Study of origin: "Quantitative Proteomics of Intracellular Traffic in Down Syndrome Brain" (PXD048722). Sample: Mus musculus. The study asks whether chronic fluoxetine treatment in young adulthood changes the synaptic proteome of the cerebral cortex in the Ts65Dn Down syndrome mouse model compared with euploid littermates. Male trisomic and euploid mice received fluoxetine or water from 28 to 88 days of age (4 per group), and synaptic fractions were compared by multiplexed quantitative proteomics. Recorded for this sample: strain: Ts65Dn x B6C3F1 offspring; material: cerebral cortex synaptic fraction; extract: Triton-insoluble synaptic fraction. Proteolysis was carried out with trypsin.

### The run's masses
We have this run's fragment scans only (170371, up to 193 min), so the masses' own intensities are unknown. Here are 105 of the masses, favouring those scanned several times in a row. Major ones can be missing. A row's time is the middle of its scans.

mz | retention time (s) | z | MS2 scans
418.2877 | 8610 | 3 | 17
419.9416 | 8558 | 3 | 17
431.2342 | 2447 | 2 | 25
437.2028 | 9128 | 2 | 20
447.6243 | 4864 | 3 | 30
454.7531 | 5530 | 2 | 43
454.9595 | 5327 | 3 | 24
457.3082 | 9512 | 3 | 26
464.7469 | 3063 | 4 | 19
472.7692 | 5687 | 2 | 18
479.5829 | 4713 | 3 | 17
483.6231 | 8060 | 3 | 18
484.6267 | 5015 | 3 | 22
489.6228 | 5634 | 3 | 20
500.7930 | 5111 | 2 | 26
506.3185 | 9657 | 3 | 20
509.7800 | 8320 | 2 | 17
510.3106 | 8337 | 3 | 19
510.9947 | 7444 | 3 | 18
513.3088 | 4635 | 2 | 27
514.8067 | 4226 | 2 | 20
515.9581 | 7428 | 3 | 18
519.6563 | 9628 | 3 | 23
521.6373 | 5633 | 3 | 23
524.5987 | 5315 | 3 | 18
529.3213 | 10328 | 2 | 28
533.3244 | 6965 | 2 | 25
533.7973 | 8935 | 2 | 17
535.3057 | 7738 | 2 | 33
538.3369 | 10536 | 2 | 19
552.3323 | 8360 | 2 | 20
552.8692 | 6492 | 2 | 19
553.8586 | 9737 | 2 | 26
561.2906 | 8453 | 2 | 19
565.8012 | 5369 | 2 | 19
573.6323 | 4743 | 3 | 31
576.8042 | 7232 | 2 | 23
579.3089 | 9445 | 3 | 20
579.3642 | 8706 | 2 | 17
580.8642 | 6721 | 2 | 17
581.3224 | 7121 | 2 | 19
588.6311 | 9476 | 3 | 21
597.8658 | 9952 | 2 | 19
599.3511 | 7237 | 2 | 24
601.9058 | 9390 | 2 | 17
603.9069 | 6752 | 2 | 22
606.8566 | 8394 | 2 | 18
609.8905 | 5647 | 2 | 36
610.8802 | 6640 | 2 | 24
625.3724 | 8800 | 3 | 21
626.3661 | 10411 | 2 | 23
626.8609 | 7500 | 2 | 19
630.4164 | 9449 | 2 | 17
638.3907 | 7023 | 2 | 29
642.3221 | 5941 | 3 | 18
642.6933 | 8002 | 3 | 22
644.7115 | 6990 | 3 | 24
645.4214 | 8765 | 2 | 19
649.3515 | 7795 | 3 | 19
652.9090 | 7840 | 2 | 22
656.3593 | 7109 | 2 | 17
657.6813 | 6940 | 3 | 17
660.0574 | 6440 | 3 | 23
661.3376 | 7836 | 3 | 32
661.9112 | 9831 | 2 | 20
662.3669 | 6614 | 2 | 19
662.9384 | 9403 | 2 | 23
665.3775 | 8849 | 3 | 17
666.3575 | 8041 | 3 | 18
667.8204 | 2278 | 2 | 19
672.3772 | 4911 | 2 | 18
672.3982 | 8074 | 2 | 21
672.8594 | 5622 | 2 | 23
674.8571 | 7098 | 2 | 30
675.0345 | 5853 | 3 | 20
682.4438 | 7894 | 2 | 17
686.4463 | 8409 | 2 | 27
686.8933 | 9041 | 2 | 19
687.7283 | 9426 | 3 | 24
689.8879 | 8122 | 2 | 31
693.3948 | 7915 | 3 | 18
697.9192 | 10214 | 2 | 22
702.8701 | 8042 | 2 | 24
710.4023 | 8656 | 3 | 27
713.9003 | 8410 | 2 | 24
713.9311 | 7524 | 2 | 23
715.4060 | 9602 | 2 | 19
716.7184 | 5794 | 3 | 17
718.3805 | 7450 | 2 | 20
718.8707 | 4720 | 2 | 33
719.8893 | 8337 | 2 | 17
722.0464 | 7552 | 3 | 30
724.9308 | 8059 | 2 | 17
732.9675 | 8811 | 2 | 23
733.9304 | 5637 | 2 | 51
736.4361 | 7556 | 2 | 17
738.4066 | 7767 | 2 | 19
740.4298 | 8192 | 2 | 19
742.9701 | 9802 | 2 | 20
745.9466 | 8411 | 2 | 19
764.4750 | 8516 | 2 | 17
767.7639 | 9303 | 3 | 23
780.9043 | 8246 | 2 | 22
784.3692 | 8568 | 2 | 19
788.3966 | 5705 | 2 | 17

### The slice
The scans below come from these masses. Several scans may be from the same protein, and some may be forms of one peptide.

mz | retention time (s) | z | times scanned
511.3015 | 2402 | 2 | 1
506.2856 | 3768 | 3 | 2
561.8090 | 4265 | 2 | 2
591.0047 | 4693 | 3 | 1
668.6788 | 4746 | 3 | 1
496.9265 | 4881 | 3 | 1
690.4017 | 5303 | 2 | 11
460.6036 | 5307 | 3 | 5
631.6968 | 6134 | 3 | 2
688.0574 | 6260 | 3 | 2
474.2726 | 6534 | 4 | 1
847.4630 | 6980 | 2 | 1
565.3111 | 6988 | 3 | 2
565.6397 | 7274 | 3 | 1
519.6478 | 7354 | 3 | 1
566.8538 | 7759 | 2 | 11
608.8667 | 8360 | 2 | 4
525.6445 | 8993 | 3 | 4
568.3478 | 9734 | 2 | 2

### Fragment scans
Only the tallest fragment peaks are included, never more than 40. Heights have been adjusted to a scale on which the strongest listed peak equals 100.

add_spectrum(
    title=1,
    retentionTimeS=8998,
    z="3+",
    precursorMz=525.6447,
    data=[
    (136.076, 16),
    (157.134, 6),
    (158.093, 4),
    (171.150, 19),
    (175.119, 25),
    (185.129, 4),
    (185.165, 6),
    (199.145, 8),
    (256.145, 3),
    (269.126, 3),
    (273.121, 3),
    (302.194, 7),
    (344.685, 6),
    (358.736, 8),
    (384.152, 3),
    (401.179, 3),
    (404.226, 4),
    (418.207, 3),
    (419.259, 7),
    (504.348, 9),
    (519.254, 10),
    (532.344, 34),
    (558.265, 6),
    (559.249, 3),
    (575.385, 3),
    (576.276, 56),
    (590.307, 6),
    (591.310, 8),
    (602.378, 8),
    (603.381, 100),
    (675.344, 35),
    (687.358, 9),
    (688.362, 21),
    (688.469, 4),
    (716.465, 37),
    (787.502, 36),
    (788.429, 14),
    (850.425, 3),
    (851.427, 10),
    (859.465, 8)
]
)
Call: [+304.2071]-GGLALALVGTQDR - very high
Interpreted peaks: 603.381 [b4] | 576.276 [y5] | 716.465 [b5] | 787.502 [b6] | 675.344 [y6] | 532.344 [b3] | 175.119 [y1] | 788.429 [y7] | 519.254 [y4] | 504.348 [a3] | 859.465 [y8] | 419.259 [b2] | 558.265 [y5-H2O] | 157.134 [int(LA-CO)] | 185.129 [int(LA)] | 158.093 [y1-NH3] | 688.469 [a5] | 401.179 [y3-NH3] | 418.207 [y3] | 273.121 [y2-NH3] | 575.385 [a4] | 559.249 [y5-NH3]

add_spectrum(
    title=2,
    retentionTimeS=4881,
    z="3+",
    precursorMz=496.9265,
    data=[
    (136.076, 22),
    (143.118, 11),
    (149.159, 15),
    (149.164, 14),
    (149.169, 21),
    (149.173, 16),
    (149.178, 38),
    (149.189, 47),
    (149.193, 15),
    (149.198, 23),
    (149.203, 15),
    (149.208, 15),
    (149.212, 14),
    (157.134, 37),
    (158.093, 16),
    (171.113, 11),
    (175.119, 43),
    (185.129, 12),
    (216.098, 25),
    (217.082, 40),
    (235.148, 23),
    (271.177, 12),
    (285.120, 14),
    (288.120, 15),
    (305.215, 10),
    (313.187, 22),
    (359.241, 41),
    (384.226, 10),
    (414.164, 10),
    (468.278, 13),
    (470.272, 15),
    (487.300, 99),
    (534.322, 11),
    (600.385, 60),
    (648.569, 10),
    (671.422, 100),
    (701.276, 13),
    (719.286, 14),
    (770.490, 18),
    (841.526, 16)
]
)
Call: TDSQSEAVAIQAIR - very high
Interpreted peaks: 671.422 [y6] | 487.300 [y4] | 600.385 [y5] | 175.119 [y1] | 359.241 [y3] | 217.082 [b2] | 157.134 [int(AI-CO)] | 216.098 [int(SQ)] | 313.187 [int(AIQ)] | 770.490 [y7] | 841.526 [y8] | 158.093 [y1-NH3] | 470.272 [y4-NH3] | 288.120 [int(SEA)] | 719.286 [b7] | 701.276 [b7-H2O] | 271.177 [y2-NH3] | 185.129 [int(AI)] | 171.113 [int(AV)] | 143.118 [int(AV-CO)] | 414.164 [b4-H2O] | 384.226 [int(AIQA)]

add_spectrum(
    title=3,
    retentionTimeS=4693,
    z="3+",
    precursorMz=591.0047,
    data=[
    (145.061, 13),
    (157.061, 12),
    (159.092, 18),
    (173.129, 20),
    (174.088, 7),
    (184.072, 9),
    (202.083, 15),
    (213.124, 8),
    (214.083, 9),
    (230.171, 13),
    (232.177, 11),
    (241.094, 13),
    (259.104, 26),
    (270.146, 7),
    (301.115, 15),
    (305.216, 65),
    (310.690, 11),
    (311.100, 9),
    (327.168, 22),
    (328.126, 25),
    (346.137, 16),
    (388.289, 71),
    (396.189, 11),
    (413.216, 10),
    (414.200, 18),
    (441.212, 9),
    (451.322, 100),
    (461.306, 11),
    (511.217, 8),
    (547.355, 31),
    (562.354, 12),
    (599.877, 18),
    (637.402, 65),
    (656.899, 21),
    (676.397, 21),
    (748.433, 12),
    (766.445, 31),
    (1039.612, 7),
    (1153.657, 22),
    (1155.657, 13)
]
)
Call: SGNSLNK[+304.2071]EWK[+304.2071] - very high
Interpreted peaks: 451.322 [y1] | 305.216 [intact tag] | 637.402 [y2] | 547.355 [int(NK[+304.2071])] | 766.445 [y3] | 259.104 [b3] | 328.126 [b4-H2O] | 656.899 [y5^2] | 676.397 [int(NK[+304.2071]E)] | 599.877 [y4^2] | 159.092 [imm W] | 346.137 [b4] | 202.083 [int(NS)] | 241.094 [b3-H2O] | 145.061 [b2] | 562.354 [int(K[+304.2071]E)] | 748.433 [y3-H2O] | 310.690 [y2-NH3^2] | 184.072 [int(NS-H2O)] | 441.212 [b5-H2O] | 174.088 [int(NS-CO)]

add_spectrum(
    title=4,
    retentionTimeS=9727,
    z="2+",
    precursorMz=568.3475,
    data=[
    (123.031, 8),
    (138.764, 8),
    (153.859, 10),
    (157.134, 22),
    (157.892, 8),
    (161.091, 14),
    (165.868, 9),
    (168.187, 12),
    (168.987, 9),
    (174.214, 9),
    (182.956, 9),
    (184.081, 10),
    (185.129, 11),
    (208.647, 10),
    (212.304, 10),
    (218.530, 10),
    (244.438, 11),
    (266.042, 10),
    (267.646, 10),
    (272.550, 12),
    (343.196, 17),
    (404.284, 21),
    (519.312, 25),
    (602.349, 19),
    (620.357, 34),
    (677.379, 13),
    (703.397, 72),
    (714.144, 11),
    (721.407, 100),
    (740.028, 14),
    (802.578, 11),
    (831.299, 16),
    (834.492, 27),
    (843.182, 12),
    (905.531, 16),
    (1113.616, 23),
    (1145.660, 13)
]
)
Call: [+304.2071]-VDTTIALV - very high
Interpreted peaks: 721.407 [b4] | 703.397 [b4-H2O] | 620.357 [b3] | 834.492 [b5] | 519.312 [b2] | 157.134 [int(IA-CO)] | 404.284 [b1] | 602.349 [b3-H2O] | 905.531 [b6] | 185.129 [int(IA)]

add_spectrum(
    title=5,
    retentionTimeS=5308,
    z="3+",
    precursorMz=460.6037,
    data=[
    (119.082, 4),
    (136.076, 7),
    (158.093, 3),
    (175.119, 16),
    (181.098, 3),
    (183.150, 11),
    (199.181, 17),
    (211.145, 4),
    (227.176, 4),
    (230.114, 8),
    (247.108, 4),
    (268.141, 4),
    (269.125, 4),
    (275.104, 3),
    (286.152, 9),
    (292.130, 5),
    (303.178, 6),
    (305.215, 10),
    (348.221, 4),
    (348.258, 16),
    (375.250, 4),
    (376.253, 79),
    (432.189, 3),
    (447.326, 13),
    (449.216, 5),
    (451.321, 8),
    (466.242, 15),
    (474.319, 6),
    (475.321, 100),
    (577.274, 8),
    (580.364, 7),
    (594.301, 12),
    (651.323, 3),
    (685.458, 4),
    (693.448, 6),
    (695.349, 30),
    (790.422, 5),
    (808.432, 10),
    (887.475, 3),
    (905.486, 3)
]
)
Call: [+304.2071]-AVPLTQYQR - very high
Interpreted peaks: 475.321 [b2] | 376.253 [b1] | 695.349 [y5] | 175.119 [y1] | 348.258 [a1] | 466.242 [y3] | 447.326 [a2] | 594.301 [y4] | 183.150 [int(PL-CO)] | 808.432 [y6] | 305.215 [intact tag] | 286.152 [y2-NH3] | 230.114 [int(TQ)] | 577.274 [y4-NH3] | 136.076 [imm Y] | 303.178 [y2] | 790.422 [y6-H2O] | 292.130 [int(QY)] | 449.216 [y3-NH3] | 685.458 [b4] | 211.145 [int(PL)] | 905.486 [y7] | 158.093 [y1-NH3] | 887.475 [y7-H2O]

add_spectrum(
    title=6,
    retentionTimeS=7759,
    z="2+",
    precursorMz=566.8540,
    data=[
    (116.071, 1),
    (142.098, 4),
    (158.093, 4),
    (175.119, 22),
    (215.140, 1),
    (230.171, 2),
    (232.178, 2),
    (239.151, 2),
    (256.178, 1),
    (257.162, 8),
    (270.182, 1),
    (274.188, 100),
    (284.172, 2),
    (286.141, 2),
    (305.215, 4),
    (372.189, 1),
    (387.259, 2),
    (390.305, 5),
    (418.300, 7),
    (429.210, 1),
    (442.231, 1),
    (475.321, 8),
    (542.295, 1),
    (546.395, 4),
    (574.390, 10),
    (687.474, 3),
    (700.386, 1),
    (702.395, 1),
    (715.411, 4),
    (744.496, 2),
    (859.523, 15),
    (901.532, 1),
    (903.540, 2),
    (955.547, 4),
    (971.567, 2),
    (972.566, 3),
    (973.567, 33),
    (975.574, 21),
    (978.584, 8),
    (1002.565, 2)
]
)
Call: [+304.2071]-LGVLGDVR - very high
Interpreted peaks: 274.188 [y2] | 175.119 [y1] | 859.523 [b6] | 574.390 [b3] | 257.162 [y2-NH3] | 475.321 [b2] | 418.300 [b1] | 390.305 [a1] | 158.093 [y1-NH3] | 305.215 [intact tag] | 546.395 [a3] | 715.411 [y7] | 687.474 [b4] | 286.141 [int(LGD)] | 744.496 [b5] | 256.178 [y2-H2O] | 429.210 [y4-NH3] | 542.295 [y5-NH3] | 372.189 [y3-NH3] | 270.182 [int(GVL)]

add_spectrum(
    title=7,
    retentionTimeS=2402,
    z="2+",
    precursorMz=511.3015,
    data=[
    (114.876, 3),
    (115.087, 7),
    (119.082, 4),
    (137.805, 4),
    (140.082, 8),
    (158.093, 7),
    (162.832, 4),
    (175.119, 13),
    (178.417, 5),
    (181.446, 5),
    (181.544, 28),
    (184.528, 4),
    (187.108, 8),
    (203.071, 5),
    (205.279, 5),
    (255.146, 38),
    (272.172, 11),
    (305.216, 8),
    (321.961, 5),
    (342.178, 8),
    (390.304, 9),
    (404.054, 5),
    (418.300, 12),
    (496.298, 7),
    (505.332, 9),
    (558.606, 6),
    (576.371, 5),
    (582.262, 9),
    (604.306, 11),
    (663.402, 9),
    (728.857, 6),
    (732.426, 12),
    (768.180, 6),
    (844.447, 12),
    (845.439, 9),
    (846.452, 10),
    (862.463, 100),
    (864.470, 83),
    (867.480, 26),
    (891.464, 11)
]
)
Call: [+304.2071]-ISASSPR - high
Interpreted peaks: 255.146 [y2-NH3] | 175.119 [y1] | 418.300 [b1] | 732.426 [b5-H2O] | 604.306 [y6] | 272.172 [y2] | 505.332 [b2] | 663.402 [b4] | 390.304 [a1] | 305.216 [intact tag] | 342.178 [y3-NH3] | 158.093 [y1-NH3] | 576.371 [b3]

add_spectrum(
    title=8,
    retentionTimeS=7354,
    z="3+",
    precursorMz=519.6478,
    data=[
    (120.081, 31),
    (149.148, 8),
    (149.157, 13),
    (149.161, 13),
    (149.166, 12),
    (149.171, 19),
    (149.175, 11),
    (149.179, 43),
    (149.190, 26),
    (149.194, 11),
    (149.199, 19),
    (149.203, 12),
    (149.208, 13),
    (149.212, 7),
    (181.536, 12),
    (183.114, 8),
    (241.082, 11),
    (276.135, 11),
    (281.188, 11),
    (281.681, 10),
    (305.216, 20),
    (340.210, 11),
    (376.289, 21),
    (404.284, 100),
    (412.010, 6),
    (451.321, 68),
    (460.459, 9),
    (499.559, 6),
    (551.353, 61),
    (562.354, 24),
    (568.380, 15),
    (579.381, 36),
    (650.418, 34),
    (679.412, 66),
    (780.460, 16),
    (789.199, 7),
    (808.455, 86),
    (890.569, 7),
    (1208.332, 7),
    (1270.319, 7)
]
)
Call: [+304.2071]-VFQEVAQK[+304.2071] - very high
Interpreted peaks: 404.284 [b1] | 808.455 [b4] | 451.321 [y1] | 679.412 [b3] | 551.353 [b2] | 579.381 [y2] | 650.418 [y3] | 120.081 [imm F] | 562.354 [y2-NH3] | 376.289 [a1] | 305.216 [intact tag] | 780.460 [a4] | 276.135 [int(FQ)] | 281.681 [y2-NH3^2]

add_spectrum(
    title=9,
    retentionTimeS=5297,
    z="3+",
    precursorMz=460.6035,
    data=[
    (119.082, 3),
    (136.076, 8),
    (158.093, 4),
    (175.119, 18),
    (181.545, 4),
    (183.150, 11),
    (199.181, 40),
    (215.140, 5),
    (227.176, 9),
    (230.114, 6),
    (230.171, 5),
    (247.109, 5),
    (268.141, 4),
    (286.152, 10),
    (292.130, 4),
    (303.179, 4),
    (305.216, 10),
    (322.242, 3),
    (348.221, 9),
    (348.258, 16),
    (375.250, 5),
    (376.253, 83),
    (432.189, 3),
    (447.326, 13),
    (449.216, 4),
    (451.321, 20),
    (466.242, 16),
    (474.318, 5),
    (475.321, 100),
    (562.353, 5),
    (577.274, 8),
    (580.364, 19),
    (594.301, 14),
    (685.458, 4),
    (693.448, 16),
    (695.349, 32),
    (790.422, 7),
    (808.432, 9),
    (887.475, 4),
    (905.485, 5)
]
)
Same precursor as scan 5 and at about the same time. The peaks in common include that scan's b4, y1, y2, y3, y4, y5, y6 and y7.
Call: [+304.2071]-AVPLTQYQR - very high
Interpreted peaks: 475.321 [b2] | 376.253 [b1] | 695.349 [y5] | 175.119 [y1] | 348.258 [a1] | 466.242 [y3] | 594.301 [y4] | 447.326 [a2] | 286.152 [y2-NH3] | 305.216 [intact tag] | 808.432 [y6] | 577.274 [y4-NH3] | 136.076 [imm Y] | 790.422 [y6-H2O] | 230.114 [int(TQ)] | 905.485 [y7] | 215.140 [int(LT)] | 303.179 [y2] | 158.093 [y1-NH3] | 449.216 [y3-NH3] | 887.475 [y7-H2O] | 292.130 [int(QY)] | 685.458 [b4]

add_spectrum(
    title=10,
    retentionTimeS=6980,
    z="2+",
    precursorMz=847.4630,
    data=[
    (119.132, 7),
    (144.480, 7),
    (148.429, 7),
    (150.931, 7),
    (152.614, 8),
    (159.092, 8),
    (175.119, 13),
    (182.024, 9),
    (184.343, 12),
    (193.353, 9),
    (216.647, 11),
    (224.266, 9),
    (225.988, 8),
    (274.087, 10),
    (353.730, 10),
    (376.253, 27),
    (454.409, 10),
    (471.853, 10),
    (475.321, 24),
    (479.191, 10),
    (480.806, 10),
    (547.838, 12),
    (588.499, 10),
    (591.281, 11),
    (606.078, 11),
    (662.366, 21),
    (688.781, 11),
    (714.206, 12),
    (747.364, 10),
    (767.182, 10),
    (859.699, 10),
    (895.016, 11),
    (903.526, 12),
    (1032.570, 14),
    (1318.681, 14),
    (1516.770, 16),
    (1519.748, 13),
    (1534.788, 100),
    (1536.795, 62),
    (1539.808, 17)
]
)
Call: [+304.2071]-AVVNSQEWTLSR - high
Interpreted peaks: 376.253 [b1] | 475.321 [b2] | 662.366 [y5] | 1318.681 [y11] | 1032.570 [b7] | 175.119 [y1] | 903.526 [b6] | 159.092 [imm W]

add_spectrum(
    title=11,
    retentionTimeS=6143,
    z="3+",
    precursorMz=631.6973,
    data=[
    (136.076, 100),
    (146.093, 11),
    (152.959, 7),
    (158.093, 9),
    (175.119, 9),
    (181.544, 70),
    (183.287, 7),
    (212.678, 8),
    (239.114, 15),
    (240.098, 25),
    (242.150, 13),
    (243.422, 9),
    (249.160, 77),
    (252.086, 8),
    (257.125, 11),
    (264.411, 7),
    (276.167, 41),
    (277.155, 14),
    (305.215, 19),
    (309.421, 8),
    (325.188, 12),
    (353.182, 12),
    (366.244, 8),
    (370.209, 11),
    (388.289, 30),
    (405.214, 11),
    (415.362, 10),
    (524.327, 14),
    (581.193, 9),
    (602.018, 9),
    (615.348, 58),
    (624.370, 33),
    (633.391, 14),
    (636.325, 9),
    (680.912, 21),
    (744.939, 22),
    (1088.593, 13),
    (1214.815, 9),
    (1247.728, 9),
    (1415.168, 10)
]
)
Call: YLQQLAEK[+304.2071]PLETR - very high
Interpreted peaks: 136.076 [imm Y] | 249.160 [a2] | 615.348 [y5] | 276.167 [y2] | 624.370 [y8^2] | 744.939 [b10^2] | 680.912 [y9^2] | 305.215 [intact tag] | 524.327 [y6^2] | 633.391 [int(AEK[+304.2071])] | 277.155 [b2] | 242.150 [int(LQ)] | 405.214 [b3] | 257.125 [int(QQ)] | 370.209 [int(LQQ)] | 175.119 [y1] | 158.093 [y1-NH3] | 1247.728 [y8]

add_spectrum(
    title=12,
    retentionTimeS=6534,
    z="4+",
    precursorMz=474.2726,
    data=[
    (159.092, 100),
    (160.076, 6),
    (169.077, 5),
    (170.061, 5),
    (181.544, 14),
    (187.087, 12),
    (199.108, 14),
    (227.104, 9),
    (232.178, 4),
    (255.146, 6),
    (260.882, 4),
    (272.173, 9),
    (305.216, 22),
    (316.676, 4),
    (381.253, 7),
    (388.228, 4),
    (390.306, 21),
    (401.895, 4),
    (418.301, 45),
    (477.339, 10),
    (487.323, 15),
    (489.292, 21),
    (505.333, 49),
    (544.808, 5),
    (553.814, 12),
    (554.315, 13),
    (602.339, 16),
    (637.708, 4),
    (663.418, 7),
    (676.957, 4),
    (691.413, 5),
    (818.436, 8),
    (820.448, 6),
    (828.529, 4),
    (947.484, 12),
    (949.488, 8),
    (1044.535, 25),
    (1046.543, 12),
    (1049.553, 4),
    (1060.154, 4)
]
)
Call: [+304.2071]-LSWPESEGK[+304.2071]PR - very high
Interpreted peaks: 159.092 [imm W] | 505.333 [b2] | 418.301 [b1] | 305.216 [intact tag] | 390.306 [a1] | 489.292 [y6^2] | 602.339 [y8^2] | 487.323 [b2-H2O] | 199.108 [int(PE-CO)] | 554.315 [y7^2 iso1] | 553.814 [y7^2] | 477.339 [a2] | 272.173 [y2] | 227.104 [int(PE)] | 663.418 [a3] | 381.253 [y4^2] | 255.146 [y2-NH3] | 544.808 [y7-H2O^2] | 691.413 [b3] | 401.895 [y8^3]

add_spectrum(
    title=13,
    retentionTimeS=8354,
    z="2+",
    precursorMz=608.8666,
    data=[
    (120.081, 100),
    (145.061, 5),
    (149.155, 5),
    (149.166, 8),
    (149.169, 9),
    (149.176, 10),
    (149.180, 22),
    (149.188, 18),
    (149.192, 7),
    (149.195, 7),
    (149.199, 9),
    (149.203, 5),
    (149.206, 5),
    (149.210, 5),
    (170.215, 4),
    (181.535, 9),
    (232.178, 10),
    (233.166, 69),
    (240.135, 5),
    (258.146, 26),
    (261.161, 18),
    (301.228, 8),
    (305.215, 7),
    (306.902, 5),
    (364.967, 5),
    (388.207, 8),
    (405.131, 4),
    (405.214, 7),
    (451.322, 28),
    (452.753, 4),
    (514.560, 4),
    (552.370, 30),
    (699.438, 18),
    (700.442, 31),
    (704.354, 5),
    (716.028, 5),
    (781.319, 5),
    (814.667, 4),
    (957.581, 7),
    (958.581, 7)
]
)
Call: FISGIFTK[+304.2071] - very high
Interpreted peaks: 120.081 [imm F] | 233.166 [a2] | 552.370 [y2] | 451.322 [y1] | 258.146 [int(ISG)] | 699.438 [y3] | 261.161 [b2] | 405.214 [b4] | 305.215 [intact tag] | 145.061 [int(SG)] | 240.135 [int(ISG-H2O)]

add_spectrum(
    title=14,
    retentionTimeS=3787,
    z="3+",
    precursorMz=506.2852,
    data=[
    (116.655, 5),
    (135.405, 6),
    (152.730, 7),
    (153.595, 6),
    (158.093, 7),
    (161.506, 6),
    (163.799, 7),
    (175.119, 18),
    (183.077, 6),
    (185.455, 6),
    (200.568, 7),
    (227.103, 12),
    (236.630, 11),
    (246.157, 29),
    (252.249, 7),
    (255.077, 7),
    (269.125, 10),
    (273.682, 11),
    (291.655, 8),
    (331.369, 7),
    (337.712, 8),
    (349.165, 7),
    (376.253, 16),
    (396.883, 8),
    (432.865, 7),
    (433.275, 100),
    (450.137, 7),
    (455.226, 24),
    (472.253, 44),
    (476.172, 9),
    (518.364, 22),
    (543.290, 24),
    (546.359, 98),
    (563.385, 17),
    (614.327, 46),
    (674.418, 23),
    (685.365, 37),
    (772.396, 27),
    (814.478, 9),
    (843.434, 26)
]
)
Call: [+304.2071]-AGLQASAAAPEAR - very high
Interpreted peaks: 433.275 [b2] | 546.359 [b3] | 614.327 [y6] | 472.253 [y4] | 685.365 [y7] | 246.157 [y2] | 772.396 [y8] | 843.434 [y9] | 455.226 [y4-NH3] | 543.290 [y5] | 674.418 [b4] | 518.364 [a3] | 175.119 [y1] | 376.253 [b1] | 227.103 [int(PE)] | 236.630 [y4^2] | 814.478 [b6-H2O] | 158.093 [y1-NH3]

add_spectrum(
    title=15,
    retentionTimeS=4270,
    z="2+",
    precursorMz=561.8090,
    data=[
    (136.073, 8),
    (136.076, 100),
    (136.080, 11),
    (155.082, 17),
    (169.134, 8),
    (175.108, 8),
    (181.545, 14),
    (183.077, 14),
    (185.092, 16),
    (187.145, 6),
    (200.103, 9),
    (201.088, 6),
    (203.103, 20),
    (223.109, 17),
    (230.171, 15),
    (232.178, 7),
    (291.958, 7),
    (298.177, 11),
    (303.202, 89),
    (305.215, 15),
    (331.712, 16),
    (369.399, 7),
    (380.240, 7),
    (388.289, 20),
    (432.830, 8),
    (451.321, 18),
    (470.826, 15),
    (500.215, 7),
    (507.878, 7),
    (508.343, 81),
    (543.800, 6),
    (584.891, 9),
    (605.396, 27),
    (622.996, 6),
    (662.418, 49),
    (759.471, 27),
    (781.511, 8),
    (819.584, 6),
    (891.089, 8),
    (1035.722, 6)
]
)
Call: [+42.0106]-ASYPGPGK[+304.2071] - very high
Interpreted peaks: 136.076 [imm Y] | 508.343 [y2] | 662.418 [y4] | 759.471 [y5] | 605.396 [y3] | 451.321 [y1] | 155.082 [int(PG)] | 331.712 [y4^2] | 305.215 [intact tag] | 183.077 [b2-H2O] | 500.215 [b5-H2O] | 380.240 [y5^2] | 201.088 [b2]

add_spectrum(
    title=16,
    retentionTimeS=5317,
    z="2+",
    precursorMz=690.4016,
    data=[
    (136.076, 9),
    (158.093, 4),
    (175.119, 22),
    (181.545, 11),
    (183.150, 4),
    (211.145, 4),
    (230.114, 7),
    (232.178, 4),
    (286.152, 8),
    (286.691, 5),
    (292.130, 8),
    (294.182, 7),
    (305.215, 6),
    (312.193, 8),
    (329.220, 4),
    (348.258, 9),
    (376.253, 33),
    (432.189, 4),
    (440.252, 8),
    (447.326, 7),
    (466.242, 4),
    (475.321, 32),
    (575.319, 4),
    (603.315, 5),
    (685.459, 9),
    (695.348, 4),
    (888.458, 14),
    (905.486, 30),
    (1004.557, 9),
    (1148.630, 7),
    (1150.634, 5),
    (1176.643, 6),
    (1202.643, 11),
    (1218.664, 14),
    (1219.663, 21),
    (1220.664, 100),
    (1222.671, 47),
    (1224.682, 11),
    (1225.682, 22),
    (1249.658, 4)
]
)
Same neutral mass as scan 9, at another charge and at about the same time. The peaks in common include scan 9's b1, b2, b4, y1, y3, y5 and y7.
Call: [+304.2071]-AVPLTQYQR - very high
Interpreted peaks: 376.253 [b1] | 475.321 [b2] | 905.486 [y7] | 175.119 [y1] | 888.458 [y7-NH3] | 136.076 [imm Y] | 1004.557 [y8] | 348.258 [a1] | 685.459 [b4] | 312.193 [int(PLT)] | 286.152 [y2-NH3] | 440.252 [int(PLTQ)] | 447.326 [a2] | 294.182 [int(PLT-H2O)] | 305.215 [intact tag] | 603.315 [int(PLTQY)] | 695.348 [y5] | 466.242 [y3] | 158.093 [y1-NH3]

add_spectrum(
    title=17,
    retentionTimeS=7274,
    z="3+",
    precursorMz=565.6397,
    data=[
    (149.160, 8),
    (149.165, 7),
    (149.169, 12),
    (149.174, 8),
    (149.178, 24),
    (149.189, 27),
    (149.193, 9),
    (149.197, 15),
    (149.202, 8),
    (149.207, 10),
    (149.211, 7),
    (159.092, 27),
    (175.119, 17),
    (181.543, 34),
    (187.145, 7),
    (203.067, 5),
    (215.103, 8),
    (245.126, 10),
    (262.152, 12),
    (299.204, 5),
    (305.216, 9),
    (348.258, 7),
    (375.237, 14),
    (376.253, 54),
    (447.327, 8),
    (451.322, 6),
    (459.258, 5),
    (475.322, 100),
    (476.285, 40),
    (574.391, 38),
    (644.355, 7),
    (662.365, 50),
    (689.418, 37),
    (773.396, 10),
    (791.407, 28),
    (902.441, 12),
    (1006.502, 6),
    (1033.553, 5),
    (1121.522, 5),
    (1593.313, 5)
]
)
Relative to scan 10, this peptide measures about 0.99 Da heavier. The peaks in common include that scan's b1, b2, y1 and y5. Shifted by that mass: that scan's b7 to 1033.553.
Call: [+304.2071]-AVVN[+0.9840]SQEWTLSR - very high
Interpreted peaks: 475.322 [b2] | 376.253 [b1] | 662.365 [y5] | 476.285 [y4] | 574.391 [b3] | 689.418 [b4] | 791.407 [y6] | 159.092 [imm W] | 175.119 [y1] | 375.237 [y3] | 262.152 [y2] | 902.441 [y7-NH3] | 245.126 [y2-NH3] | 773.396 [y6-H2O] | 305.216 [intact tag] | 447.327 [a2] | 215.103 [int(VN[+0.9840])] | 348.258 [a1] | 644.355 [y5-H2O] | 1006.502 [y8] | 459.258 [y4-NH3] | 203.067 [int(N[+0.9840]S)] | 1121.522 [y9] | 1033.553 [b7]

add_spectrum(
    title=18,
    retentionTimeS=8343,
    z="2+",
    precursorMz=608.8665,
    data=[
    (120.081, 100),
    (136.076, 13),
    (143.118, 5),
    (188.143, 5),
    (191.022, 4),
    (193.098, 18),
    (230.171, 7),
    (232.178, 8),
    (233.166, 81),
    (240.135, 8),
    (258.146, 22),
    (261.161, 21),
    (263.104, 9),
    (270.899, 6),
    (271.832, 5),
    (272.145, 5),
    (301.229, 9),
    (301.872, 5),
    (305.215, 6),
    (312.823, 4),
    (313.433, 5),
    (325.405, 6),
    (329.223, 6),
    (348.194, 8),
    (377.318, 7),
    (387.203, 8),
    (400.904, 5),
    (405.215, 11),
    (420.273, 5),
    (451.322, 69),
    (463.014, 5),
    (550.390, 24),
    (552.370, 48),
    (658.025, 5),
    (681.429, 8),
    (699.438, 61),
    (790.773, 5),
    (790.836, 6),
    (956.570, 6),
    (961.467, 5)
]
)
The same precursor as scan 13 and at about the same time. Recurring here: scan 13's b2, b4, y1, y2 and y3.
Call: FISGIFTK[+304.2071] - very high
Interpreted peaks: 120.081 [imm F] | 233.166 [a2] | 451.322 [y1] | 699.438 [y3] | 552.370 [y2] | 258.146 [int(ISG)] | 261.161 [b2] | 405.215 [b4] | 348.194 [b3] | 240.135 [int(ISG-H2O)] | 387.203 [b4-H2O] | 681.429 [y3-H2O] | 956.570 [y6] | 305.215 [intact tag]

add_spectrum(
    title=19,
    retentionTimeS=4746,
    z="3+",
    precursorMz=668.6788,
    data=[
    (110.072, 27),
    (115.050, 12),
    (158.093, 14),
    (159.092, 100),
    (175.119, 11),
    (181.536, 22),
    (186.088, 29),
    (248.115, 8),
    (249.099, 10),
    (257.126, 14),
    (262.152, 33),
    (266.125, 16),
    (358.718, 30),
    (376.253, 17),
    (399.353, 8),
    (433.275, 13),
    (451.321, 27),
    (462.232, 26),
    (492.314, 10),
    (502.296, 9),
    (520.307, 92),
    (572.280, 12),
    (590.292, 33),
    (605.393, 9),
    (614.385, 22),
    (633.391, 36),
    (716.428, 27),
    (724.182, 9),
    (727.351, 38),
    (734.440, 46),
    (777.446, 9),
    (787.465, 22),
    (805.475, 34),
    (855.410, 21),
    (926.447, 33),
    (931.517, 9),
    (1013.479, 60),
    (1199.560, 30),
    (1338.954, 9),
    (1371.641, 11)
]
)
Call: [+304.2071]-AGSITAWSAQHQAESR - very high
Interpreted peaks: 159.092 [imm W] | 520.307 [b3] | 1013.479 [y9] | 734.440 [b5] | 727.351 [y6] | 633.391 [b4] | 805.475 [b6] | 590.292 [y5] | 926.447 [y8] | 262.152 [y2] | 1199.560 [y10] | 110.072 [imm H] | 716.428 [b5-H2O] | 462.232 [y4] | 787.465 [b6-H2O] | 855.410 [y7] | 376.253 [b1] | 266.125 [int(QH)] | 158.093 [y1-NH3] | 433.275 [b2] | 572.280 [y5-H2O] | 1371.641 [y12] | 175.119 [y1] | 492.314 [a3] | 502.296 [b3-H2O] | 605.393 [a4]

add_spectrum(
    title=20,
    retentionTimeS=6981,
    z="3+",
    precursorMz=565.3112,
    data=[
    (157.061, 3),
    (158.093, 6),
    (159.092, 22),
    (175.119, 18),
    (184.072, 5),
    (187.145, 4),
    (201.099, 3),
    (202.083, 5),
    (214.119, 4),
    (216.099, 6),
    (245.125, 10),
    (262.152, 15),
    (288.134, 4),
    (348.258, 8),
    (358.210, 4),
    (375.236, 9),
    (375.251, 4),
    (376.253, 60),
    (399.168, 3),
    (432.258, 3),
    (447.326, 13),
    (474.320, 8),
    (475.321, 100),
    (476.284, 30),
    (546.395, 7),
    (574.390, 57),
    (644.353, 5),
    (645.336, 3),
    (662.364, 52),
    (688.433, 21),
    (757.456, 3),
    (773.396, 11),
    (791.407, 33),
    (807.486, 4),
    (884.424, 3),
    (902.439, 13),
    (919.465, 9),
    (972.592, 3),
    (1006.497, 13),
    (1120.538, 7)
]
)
Same neutral mass as scan 10, at another charge and at about the same time. Recurring here: scan 10's b1, b2, y1 and y5.
Call: [+304.2071]-AVVNSQEWTLSR - very high
Interpreted peaks: 475.321 [b2] | 376.253 [b1] | 574.390 [b3] | 662.364 [y5] | 791.407 [y6] | 476.284 [y4] | 159.092 [imm W] | 688.433 [b4] | 175.119 [y1] | 262.152 [y2] | 1006.497 [y8] | 447.326 [a2] | 902.439 [y7-NH3] | 773.396 [y6-H2O] | 245.125 [y2-NH3] | 919.465 [y7] | 375.236 [y3] | 348.258 [a1] | 1120.538 [y9] | 546.395 [a3] | 158.093 [y1-NH3] | 216.099 [int(SQ)] | 644.353 [y5-H2O] | 202.083 [int(NS)] | 184.072 [int(NS-H2O)] | 358.210 [y3-NH3] | 214.119 [int(VN)] | 288.134 [int(WT)] | 645.336 [y5-NH3] | 757.456 [b5-H2O]

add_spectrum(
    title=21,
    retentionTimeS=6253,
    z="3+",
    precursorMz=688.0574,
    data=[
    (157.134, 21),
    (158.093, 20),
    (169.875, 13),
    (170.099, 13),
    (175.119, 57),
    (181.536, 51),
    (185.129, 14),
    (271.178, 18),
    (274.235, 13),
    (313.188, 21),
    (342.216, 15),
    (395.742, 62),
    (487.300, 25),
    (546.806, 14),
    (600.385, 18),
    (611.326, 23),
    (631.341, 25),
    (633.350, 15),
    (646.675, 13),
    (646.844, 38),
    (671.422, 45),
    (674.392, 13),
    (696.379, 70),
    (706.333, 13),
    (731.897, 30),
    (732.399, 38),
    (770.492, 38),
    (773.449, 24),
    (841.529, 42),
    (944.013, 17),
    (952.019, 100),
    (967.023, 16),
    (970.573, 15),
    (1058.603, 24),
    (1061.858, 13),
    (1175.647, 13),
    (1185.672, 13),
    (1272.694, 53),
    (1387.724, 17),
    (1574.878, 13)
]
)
Compared with scan 2, the neutral mass is about 573.39 Da heavier. Recurring here: that scan's y1, y4, y5, y6, y7 and y8.
Call: [+304.2071]-LRTDSQSEAVAIQAIR - very high
Interpreted peaks: 696.379 [b10^2] | 395.742 [b4^2] | 175.119 [y1] | 1272.694 [y12] | 671.422 [y6] | 841.529 [y8] | 770.492 [y7] | 646.844 [b9^2] | 732.399 [b11^2 iso1] | 731.897 [b11^2] | 487.300 [y4] | 773.449 [b4-NH3] | 611.326 [b8^2] | 313.188 [int(AIQ)] | 157.134 [int(AI-CO)] | 158.093 [y1-NH3] | 271.178 [y2-NH3] | 600.385 [y5] | 1387.724 [y13] | 342.216 [y3-NH3] | 970.573 [y9] | 546.806 [b7^2] | 185.129 [int(AI)] | 1185.672 [y11]

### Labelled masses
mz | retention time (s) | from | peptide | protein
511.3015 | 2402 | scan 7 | [+304.2071]-ISASSPR | Agap2 (or a close relative)
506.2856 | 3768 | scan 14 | [+304.2071]-AGLQASAAAPEAR | Ampd2
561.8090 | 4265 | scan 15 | [+42.0106]-ASYPGPGK[+304.2071] | Ampd2
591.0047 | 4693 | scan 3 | SGNSLNK[+304.2071]EWK[+304.2071] | Agap2
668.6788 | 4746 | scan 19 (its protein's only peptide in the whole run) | [+304.2071]-AGSITAWSAQHQAESR | RIKEN cDNA B630019K06 gene (Q7TNS5) (rests on one peptide)
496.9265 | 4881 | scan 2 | TDSQSEAVAIQAIR | Agap2
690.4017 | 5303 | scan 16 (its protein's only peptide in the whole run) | [+304.2071]-AVPLTQYQR | Map6d1 (rests on one peptide)
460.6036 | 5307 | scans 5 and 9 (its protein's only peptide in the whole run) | [+304.2071]-AVPLTQYQR | Map6d1 (rests on one peptide)
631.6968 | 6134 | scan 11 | YLQQLAEK[+304.2071]PLETR | Ampd2
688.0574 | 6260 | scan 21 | [+304.2071]-LRTDSQSEAVAIQAIR | Agap2
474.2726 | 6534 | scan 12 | [+304.2071]-LSWPESEGK[+304.2071]PR | Agap2
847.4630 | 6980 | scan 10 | [+304.2071]-AVVNSQEWTLSR | Agap2
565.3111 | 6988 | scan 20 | [+304.2071]-AVVNSQEWTLSR | Agap2
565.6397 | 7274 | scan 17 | [+304.2071]-AVVN[+0.9840]SQEWTLSR | Agap2
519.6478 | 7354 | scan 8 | [+304.2071]-VFQEVAQK[+304.2071] | Agap2
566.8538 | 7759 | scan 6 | [+304.2071]-LGVLGDVR | Agap2
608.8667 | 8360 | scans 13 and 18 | FISGIFTK[+304.2071] | Agap2
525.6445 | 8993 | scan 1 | [+304.2071]-GGLALALVGTQDR | Agap2
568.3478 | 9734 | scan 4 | [+304.2071]-VDTTIALV | Agap2

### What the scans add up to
- Scans 1, 2, 3, 4, 6, 7, 8, 10, 12, 13, 17, 18, 20 and 21: 11 peptides of Arf-GAP with GTPase, ANK repeat and PH domain-containing protein 2 (Agap2, Q3UHD9). These scans cover residues 210-220, 341-348, 385-396, 403-410, 500-519, 552-559, 681-690, 917-932 and 1179-1186 of its 1186 residues. 1 of the peptides could also come from a close relative.
- Scans 11, 14 and 15: 3 peptides of AMP deaminase 2 (Ampd2, Q9DBT5). These scans cover residues 2-9, 20-32 and 215-227 of its 824 residues.